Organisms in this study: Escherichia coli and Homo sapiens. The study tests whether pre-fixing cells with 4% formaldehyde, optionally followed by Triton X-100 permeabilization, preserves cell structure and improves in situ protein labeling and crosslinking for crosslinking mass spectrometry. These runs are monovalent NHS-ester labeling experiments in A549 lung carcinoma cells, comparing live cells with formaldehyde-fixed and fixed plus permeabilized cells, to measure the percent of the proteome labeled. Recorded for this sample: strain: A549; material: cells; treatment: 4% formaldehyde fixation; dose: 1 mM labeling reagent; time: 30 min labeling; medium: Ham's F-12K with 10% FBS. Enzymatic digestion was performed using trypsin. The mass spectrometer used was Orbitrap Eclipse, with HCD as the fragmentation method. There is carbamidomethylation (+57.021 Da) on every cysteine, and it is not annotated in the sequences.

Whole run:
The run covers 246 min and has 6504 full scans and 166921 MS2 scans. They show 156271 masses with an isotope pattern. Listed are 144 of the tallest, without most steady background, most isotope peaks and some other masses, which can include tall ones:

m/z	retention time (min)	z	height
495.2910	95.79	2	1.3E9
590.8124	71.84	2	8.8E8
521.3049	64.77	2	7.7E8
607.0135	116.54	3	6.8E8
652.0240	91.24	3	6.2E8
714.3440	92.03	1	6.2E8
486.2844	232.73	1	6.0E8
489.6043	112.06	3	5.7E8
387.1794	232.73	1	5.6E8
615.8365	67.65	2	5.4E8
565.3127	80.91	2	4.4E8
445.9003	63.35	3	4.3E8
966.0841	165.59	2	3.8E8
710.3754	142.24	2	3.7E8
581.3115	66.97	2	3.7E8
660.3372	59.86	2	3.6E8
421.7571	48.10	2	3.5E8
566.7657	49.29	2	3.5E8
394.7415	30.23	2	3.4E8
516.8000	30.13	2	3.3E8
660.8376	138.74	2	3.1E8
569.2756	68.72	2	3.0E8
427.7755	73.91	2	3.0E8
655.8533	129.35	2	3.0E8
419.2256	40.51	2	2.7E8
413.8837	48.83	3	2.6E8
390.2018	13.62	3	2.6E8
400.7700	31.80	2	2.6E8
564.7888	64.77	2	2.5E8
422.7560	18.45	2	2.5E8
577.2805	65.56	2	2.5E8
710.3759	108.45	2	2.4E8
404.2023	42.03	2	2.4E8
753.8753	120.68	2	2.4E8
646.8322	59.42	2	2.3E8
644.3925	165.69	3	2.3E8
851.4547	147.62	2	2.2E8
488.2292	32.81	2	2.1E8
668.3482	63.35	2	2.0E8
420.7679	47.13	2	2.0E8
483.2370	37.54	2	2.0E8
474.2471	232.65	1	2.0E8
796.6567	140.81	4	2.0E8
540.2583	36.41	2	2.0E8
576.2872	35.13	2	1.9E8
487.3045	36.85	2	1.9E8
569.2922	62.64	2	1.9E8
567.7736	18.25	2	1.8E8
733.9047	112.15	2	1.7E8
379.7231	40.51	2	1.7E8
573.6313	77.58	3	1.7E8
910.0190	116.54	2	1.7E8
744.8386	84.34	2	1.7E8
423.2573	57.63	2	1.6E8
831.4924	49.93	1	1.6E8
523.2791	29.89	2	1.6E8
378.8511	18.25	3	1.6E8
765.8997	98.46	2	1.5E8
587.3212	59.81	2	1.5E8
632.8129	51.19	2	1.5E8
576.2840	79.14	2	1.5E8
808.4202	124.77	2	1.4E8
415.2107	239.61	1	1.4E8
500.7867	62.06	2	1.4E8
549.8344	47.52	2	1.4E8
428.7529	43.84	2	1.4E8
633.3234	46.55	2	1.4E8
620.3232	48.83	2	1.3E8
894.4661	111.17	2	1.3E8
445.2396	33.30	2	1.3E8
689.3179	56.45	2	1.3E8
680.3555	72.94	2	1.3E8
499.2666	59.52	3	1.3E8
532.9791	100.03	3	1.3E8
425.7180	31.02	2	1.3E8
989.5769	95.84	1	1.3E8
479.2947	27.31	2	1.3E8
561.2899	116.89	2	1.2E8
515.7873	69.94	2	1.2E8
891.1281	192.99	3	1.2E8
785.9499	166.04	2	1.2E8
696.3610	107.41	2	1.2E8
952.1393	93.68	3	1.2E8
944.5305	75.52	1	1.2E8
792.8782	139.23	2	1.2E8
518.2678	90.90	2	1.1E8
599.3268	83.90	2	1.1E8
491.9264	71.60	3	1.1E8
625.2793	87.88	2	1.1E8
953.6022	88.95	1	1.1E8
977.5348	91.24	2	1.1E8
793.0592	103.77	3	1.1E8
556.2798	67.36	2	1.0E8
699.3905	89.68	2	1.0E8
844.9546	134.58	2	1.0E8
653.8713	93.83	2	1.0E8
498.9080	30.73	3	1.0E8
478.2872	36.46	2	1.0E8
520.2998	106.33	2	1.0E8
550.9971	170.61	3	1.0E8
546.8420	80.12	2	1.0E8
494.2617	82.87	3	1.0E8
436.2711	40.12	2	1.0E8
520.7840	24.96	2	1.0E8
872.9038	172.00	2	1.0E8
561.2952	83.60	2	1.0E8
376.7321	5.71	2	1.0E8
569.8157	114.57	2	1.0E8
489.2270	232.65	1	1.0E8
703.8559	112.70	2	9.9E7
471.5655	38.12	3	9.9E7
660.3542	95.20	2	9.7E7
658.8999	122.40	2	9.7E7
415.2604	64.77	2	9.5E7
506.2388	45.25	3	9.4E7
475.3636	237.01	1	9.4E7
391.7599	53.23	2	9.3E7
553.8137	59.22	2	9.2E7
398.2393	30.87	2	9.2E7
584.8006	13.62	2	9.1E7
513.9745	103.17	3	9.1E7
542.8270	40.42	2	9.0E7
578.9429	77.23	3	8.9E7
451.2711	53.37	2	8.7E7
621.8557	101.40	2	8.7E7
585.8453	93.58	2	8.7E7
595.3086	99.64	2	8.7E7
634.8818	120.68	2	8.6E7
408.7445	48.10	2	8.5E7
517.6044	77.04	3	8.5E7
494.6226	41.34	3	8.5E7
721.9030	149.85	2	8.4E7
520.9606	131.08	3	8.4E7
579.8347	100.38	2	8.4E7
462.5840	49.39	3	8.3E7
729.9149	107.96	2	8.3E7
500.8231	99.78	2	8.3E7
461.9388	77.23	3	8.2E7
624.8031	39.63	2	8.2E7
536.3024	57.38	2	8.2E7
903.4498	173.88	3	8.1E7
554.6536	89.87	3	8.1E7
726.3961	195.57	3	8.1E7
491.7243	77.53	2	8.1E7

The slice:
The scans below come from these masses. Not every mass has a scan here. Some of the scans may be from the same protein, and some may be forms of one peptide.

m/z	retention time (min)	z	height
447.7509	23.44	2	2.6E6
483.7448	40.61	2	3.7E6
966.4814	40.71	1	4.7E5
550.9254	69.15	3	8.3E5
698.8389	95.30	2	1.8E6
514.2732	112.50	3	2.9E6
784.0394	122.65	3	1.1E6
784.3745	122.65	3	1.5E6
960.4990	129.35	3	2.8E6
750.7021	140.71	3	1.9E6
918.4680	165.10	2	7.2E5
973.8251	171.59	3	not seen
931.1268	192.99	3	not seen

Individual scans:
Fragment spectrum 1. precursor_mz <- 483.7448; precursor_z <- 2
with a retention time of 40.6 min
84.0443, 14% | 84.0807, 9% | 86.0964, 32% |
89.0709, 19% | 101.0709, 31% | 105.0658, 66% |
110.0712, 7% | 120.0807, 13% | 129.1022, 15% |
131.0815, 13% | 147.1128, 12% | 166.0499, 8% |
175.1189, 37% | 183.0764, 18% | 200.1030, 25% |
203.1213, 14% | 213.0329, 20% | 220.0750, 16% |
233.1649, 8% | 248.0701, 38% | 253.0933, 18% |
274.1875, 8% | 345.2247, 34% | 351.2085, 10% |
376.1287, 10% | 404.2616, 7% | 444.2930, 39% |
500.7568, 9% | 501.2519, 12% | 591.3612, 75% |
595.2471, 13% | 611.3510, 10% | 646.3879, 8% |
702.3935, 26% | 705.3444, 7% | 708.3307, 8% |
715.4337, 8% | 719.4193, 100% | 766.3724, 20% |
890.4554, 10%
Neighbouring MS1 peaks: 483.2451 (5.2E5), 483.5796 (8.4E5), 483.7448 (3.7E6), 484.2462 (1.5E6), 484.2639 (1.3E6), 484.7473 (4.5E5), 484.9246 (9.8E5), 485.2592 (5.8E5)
Ion assignments: 175.1189 [y1 +R], 274.1875 [y2 +V], 345.2247 [y3 +A], 444.2930 [y4 +V], 591.3612 [y5 +F], 719.4193 [y6 +Q], 248.0701 [b2 +SC], 376.1287 [b3 +Q], 702.3935 [y6-NH3], 220.0750 [a2], 84.0443 [immonium Q-NH3], 101.0709 [immonium Q], 120.0807 [immonium F]
Rank 1: SCQFVAVR (0.99)

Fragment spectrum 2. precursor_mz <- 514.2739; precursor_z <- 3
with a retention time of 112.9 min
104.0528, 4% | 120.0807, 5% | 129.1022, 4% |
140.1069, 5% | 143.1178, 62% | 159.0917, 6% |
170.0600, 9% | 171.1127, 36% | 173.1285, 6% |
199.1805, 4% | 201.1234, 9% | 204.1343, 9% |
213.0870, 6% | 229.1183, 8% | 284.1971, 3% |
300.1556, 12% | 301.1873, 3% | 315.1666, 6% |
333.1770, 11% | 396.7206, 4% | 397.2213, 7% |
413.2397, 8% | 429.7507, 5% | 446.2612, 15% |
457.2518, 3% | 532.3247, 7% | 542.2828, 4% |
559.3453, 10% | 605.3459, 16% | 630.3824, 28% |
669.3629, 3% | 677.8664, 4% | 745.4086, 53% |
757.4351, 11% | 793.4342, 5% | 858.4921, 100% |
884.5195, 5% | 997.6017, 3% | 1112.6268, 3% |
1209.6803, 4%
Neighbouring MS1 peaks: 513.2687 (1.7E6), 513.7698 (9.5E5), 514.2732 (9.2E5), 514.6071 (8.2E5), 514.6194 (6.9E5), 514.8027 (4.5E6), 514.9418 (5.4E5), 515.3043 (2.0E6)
Ion assignments: 532.3247 [y4], 757.4351 [y6 +PQ], 677.8664 [y10++], 669.3629 [y10-NH3++], 120.0807 [immonium F], 159.0917 [immonium W]
Rank 1: WEFK(prop)HPQPFLR (0.35)

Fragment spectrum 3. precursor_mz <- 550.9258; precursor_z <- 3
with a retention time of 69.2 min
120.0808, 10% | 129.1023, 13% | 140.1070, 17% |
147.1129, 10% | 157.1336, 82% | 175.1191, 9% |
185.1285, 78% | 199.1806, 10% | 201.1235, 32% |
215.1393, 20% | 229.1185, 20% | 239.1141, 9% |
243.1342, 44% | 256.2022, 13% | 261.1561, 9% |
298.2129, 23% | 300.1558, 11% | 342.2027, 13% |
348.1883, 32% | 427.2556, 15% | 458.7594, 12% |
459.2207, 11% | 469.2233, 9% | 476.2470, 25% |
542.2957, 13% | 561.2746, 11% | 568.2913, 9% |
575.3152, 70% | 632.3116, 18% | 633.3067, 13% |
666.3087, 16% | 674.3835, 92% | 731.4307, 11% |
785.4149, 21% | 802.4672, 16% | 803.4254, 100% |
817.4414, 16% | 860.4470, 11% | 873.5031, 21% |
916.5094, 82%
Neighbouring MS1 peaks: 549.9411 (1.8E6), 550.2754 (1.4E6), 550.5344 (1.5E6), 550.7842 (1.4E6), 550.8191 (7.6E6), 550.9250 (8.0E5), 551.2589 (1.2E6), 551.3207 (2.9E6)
Ion assignments: 147.1129 [y1 +K], 666.3087 [y5], 239.1141 [b2 +TH], 469.2233 [b4 +MV], 568.2913 [b5 +V], 129.1023 [y1-H2O], 632.3116 [y11-H2O++], 120.0808 [immonium F]
Rank 1: THMVVANTMEDFQK (0.90)
Looks chimeric with: ALLEVVQSGGK/2 at m/z 550.82, with 185.1285 [b2], 261.1561 [y3], 298.2129 [b3], 348.1883 [y4], 427.2556 [b4], 476.2470 [y5], 575.3152 [y6], 674.3835 [y7], 803.4254 [y8], 916.5094 [y9]

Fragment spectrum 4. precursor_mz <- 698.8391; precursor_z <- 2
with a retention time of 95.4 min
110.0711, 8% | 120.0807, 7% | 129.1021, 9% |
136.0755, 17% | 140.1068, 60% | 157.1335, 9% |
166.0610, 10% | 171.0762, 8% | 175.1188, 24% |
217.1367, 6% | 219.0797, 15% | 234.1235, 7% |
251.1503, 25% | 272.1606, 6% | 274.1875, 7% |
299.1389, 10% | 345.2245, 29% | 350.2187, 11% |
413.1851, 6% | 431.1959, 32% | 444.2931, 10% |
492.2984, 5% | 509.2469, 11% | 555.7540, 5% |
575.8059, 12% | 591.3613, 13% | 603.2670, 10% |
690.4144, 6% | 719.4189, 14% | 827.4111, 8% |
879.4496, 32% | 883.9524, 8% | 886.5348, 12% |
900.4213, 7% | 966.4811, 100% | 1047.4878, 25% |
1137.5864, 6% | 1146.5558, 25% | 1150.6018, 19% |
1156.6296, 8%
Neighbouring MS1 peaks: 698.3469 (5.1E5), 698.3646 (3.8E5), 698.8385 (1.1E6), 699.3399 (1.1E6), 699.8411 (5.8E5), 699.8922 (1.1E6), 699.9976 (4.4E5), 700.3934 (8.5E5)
Relative to scan 1, this peptide measures about 430.19 Da heavier. Shared peaks include scan 1's y1, y2, y3, y4, y5 and y6.
Ion assignments: 175.1188 [y1 +R], 274.1875 [y2 +V], 345.2245 [y3 +A], 444.2931 [y4 +V], 591.3613 [y5 +F], 719.4189 [y6 +Q], 879.4496 [y7 +C], 966.4811 [y8 +S], 1150.6018 [y9 +K(prop)], 575.8059 [y9++], 431.1959 [b3 +DMK(prop)], 413.1851 [b3-H2O], 603.2670 [b10-NH3++], 219.0797 [a2], 272.1606 [int(K(prop)S)], 120.0807 [immonium F]
Rank 1: DMK(prop)SCQFVAVR (0.90)

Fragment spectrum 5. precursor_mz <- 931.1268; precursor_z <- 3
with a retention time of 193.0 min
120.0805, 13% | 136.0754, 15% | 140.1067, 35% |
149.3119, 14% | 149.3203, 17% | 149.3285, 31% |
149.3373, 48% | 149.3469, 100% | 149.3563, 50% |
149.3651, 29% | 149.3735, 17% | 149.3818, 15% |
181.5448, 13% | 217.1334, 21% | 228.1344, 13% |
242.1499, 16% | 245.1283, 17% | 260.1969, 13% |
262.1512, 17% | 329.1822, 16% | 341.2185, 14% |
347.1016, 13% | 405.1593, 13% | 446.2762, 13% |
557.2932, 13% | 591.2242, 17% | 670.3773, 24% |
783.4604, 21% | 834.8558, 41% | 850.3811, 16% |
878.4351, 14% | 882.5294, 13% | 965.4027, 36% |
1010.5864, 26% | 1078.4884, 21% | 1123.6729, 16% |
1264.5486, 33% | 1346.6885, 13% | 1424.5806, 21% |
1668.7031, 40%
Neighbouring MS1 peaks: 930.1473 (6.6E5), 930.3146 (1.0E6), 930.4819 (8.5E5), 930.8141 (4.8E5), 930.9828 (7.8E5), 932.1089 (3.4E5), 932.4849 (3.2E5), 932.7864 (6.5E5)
Ion assignments: 260.1969 [y2 +IK], 446.2762 [y3 +W], 850.3811 [y6 +CED], 965.4027 [y7 +D], 1078.4884 [y8 +I], 1264.5486 [y10 +GE], 1424.5806 [y11 +C], 1668.7031 [y13 +PF], 834.8558 [y13++], 670.3773 [b6], 783.4604 [b7 +I], 882.5294 [b8 +V], 1010.5864 [b9 +Q], 1123.6729 [b10 +I], 329.1822 [int(SGK(prop))], 341.2185 [int(IVQ)], 347.1016 [int(CGE)], 405.1593 [int(PFC)], 591.2242 [int(PFCGE)], 120.0805 [immonium F]
Rank 1: ILDSGK(prop)IVQIPFCGEIDCEDWIK (0.90)

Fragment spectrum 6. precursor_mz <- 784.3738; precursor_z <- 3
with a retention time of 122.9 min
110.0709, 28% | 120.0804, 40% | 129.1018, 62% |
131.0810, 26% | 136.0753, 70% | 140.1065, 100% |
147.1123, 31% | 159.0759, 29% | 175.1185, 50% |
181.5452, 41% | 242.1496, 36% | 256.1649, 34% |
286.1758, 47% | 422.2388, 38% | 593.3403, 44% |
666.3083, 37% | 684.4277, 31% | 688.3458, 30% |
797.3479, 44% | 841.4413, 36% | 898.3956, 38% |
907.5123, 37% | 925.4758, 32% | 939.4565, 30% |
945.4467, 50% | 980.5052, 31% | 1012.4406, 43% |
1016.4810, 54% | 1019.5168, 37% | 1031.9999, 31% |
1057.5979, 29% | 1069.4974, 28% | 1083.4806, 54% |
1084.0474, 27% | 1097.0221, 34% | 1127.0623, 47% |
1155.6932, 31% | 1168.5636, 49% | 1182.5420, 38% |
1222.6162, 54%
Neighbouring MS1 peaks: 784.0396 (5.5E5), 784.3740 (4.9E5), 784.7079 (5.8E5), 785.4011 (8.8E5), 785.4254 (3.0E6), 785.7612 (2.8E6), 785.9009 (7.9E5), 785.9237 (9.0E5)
Ion assignments: 147.1123 [y1 +K], 422.2388 [y3 +FQ], 666.3083 [y5 +ED], 797.3479 [y6 +M], 898.3956 [y7 +T], 1012.4406 [y8 +N], 1083.4806 [y9 +A], 1182.5420 [y10 +V], 1031.9999 [y17++], 159.0759 [b2 +AS], 1069.4974 [b9], 1168.5636 [b10 +V], 129.1018 [y1-H2O], 131.0810 [a2], 110.0709 [immonium H], 120.0804 [immonium F]
Rank 1: ASEDLK(prop)THMVVANTMEDFQK as its M+1 isotope (0.90)

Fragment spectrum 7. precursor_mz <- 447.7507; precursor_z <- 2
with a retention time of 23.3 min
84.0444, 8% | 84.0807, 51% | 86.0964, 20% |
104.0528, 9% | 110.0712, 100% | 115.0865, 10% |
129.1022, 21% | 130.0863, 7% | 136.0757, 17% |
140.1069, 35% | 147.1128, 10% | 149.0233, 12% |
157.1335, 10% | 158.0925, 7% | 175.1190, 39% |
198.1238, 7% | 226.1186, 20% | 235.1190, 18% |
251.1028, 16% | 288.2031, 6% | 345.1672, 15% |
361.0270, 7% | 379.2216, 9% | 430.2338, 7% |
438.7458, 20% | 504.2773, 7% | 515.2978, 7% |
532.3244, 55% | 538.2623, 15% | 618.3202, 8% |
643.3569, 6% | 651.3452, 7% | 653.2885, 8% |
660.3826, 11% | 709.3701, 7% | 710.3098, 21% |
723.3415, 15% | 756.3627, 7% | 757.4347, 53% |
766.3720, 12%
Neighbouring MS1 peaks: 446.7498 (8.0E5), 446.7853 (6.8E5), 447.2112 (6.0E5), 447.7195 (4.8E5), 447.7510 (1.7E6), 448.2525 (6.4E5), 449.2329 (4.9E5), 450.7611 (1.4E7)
Ion assignments: 175.1190 [y1 +R], 288.2031 [y2 +L], 532.3244 [y4 +PF], 660.3826 [y5 +Q], 757.4347 [y6 +P], 379.2216 [y6++], 235.1190 [b2 +HP], 158.0925 [y1-NH3], 515.2978 [y4-NH3], 643.3569 [y5-NH3], 345.1672 [b3-H2O], 438.7458 [p-H2O++], 198.1238 [int(PQ-CO)], 226.1186 [int(PQ)], 84.0444 [immonium Q-NH3], 86.0964 [immonium L/I], 110.0712 [immonium H]
Rank 1: HPQPFLR (0.99)

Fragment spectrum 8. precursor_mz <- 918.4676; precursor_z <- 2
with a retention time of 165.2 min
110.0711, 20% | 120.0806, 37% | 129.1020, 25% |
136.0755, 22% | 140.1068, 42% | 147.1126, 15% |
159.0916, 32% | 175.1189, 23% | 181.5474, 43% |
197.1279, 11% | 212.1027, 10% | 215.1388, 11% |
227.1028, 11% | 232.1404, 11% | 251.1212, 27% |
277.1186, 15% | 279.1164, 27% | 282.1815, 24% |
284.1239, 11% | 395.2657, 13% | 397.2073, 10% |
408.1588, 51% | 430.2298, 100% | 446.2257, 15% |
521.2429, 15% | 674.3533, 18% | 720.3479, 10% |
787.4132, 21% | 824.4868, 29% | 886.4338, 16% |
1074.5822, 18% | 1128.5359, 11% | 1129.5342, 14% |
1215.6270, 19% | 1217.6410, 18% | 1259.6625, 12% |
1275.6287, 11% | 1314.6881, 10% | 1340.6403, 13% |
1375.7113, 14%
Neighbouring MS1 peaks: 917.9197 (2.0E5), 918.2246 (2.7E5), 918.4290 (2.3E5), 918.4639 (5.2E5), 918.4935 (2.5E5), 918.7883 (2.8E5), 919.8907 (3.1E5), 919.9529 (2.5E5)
Ion assignments: 147.1126 [y1 +K], 430.2298 [y4 +PGE], 824.4868 [y7 +PK(prop)I], 1215.6270 [y10 +FED], 1314.6881 [y11 +V], 279.1164 [b2 +MF], 408.1588 [b3 +E], 521.2429 [b4 +I], 129.1020 [y1-H2O], 251.1212 [a2], 284.1239 [int(PGE)], 395.2657 [int(PK(prop)I)], 397.2073 [int(DPK(prop))], 120.0806 [immonium F]
Rank 1: MFEIVFEDPK(prop)IPGEK as its M+1 isotope (0.90)

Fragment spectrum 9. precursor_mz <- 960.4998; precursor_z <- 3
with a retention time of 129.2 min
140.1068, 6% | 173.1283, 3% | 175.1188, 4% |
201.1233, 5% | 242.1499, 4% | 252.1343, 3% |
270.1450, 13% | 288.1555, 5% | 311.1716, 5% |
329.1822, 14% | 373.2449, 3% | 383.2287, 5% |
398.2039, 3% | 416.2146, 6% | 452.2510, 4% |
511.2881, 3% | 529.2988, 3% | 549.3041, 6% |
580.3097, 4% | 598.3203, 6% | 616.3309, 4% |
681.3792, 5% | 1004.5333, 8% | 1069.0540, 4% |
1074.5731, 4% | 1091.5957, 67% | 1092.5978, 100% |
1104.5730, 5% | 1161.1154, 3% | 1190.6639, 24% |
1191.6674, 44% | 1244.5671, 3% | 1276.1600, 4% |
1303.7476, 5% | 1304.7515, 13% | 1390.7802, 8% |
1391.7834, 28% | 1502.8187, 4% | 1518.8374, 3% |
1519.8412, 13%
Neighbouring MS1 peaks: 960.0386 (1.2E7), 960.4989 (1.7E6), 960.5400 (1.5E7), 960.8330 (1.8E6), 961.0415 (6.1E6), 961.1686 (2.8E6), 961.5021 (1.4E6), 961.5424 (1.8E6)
Ion assignments: 452.2510 [y4], 549.3041 [y5 +P], 1004.5333 [y18++], 1069.0540 [y19++ +E], 1104.5730 [y20++ +A], 1161.1154 [y21++ +L], 1276.1600 [y23++ +TE], 329.1822 [b3 +SGK(prop)], 1519.8412 [b14], 201.1233 [y2-NH3], 311.1716 [b3-H2O], 1502.8187 [b14-NH3]
Rank 1: SGK(prop)TELAEPIAIRPTSETVMYPAYAK (0.40)

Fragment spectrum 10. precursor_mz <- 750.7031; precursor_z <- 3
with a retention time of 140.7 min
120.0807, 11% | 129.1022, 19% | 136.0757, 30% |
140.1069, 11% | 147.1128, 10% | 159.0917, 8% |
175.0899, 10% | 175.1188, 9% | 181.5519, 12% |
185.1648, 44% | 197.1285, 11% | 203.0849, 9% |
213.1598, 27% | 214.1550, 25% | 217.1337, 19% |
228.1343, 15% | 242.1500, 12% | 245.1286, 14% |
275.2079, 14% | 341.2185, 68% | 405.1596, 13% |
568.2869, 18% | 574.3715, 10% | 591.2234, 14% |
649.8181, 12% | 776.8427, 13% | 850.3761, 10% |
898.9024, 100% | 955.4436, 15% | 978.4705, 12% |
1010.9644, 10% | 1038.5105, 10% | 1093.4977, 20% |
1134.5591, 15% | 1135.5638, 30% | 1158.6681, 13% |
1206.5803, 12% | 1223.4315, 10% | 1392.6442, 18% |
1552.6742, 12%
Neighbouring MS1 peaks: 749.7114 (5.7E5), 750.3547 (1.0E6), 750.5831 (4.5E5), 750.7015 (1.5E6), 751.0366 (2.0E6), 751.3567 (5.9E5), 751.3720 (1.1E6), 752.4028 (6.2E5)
Ion assignments: 147.1128 [y1 +K], 275.2079 [y2 +K], 574.3715 [y4 +WI], 978.4705 [y7 +CED], 1093.4977 [y8 +D], 1206.5803 [y9 +I], 1392.6442 [y11 +GE], 1552.6742 [y12 +C], 776.8427 [y12++], 850.3761 [y13++ +F], 898.9024 [y14++ +P], 955.4436 [y15++ +I], 213.1598 [b2 +IV], 341.2185 [b3 +Q], 129.1022 [y1-H2O], 1010.9644 [y16-NH3++], 185.1648 [a2], 214.1550 [int(QI-CO)], 217.1337 [int(PF-CO)], 228.1343 [int(VQ)], 242.1500 [int(QI)], 245.1286 [int(PF)], 405.1596 [int(PFC)], 591.2234 [int(PFCGE)], 120.0807 [immonium F], 159.0917 [immonium W]
Rank 1: IVQIPFCGEIDCEDWIKK (0.99)

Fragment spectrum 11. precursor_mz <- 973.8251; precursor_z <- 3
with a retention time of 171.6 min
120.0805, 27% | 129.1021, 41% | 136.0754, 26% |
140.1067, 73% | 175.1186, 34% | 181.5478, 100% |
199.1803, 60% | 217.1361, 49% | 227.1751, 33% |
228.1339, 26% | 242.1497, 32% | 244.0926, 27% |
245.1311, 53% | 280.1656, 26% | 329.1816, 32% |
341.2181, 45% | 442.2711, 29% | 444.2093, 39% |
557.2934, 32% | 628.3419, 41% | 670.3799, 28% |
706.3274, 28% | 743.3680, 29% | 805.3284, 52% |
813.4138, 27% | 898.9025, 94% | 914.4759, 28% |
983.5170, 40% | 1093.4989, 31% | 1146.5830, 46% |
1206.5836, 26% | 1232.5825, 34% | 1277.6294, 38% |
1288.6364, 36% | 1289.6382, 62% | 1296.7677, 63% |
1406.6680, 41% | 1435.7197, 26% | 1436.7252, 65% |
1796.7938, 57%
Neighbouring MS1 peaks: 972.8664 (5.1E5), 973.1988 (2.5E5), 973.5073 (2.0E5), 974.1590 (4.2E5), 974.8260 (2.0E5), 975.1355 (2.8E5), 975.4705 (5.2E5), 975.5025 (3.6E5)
Ion assignments: 1093.4989 [y8], 1206.5836 [y9 +I], 1796.7938 [y14], 898.9025 [y14++], 1289.6382 [y21++], 227.1751 [b2 +IL], 670.3799 [b6], 129.1021 [y1-H2O], 199.1803 [a2], 329.1816 [int(SGK(prop))], 341.2181 [int(IVQ)], 444.2093 [int(DSGK(prop))], 120.0805 [immonium F]
Rank 1: ILDSGK(prop)IVQIPFCGEIDCEDWIKK (0.40)

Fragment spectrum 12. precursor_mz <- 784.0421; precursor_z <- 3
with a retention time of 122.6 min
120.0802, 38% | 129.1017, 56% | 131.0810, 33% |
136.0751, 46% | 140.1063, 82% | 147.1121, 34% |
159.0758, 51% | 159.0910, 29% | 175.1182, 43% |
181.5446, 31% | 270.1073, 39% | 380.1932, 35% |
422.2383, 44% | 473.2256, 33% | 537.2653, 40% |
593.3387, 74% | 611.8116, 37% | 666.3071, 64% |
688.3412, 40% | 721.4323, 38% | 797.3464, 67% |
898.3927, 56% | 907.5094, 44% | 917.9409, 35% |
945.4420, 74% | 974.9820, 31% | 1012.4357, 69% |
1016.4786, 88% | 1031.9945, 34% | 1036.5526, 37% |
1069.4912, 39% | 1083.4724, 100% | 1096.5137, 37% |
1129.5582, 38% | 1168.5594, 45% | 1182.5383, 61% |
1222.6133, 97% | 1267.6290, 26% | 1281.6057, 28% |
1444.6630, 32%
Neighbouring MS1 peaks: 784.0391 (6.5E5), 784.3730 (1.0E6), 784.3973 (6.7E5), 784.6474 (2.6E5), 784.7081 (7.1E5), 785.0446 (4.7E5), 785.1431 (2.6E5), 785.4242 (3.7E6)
Against scan 3, this peptide measures about 699.35 Da heavier. Shared peaks include scan 3's y1 and y5. Shifted by that mass: that scan's b4 to 1168.5594 (b10 here), b5 to 1267.6290 (b11 here).
Ion assignments: 147.1121 [y1 +K], 422.2383 [y3 +FQ], 537.2653 [y4 +D], 666.3071 [y5 +E], 797.3464 [y6 +M], 898.3927 [y7 +T], 1012.4357 [y8 +N], 1083.4724 [y9 +A], 1182.5383 [y10 +V], 1281.6057 [y11 +V], 917.9409 [y15++], 1031.9945 [y17++ +DL], 1096.5137 [y18++ +E], 159.0758 [b2 +AS], 1069.4912 [b9], 1168.5594 [b10 +V], 1267.6290 [b11 +V], 129.1017 [y1-H2O], 270.1073 [b3-H2O], 131.0810 [a2], 120.0802 [immonium F]
Rank 1: ASEDLK(prop)THMVVANTMEDFQK (0.90)

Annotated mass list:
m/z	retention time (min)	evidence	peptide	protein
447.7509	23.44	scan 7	HPQPFLR	EPRS1
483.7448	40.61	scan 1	SCQFVAVR	EPRS1
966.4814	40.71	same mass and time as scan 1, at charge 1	SCQFVAVR	EPRS1
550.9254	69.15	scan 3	THMVVANTMEDFQK	EPRS1
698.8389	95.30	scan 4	DMK(prop)SCQFVAVR	EPRS1
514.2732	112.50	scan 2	WEFK(prop)HPQPFLR (only a guess)	EPRS1, if the peptide is right
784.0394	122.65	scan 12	ASEDLK(prop)THMVVANTMEDFQK	EPRS1
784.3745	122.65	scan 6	ASEDLK(prop)THMVVANTMEDFQK as its M+1 isotope	EPRS1
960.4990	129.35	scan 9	SGK(prop)TELAEPIAIRPTSETVMYPAYAK (only a guess)	EPRS1, if the peptide is right
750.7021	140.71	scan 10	IVQIPFCGEIDCEDWIKK	EPRS1
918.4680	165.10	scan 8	MFEIVFEDPK(prop)IPGEK as its M+1 isotope	EPRS1
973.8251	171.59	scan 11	ILDSGK(prop)IVQIPFCGEIDCEDWIKK (only a guess)	EPRS1, if the peptide is right
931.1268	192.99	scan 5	ILDSGK(prop)IVQIPFCGEIDCEDWIK	EPRS1

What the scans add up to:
- Scans 1, 3, 4, 5, 6, 7, 8, 10 and 12: 8 peptides of Bifunctional glutamate/proline--tRNA ligase (EPRS1, P07814). These scans cover residues 1157-1163, 1251-1265, 1373-1383 and 1416-1459 of its 1512 residues. Scans 2, 9 and 11 may belong here too.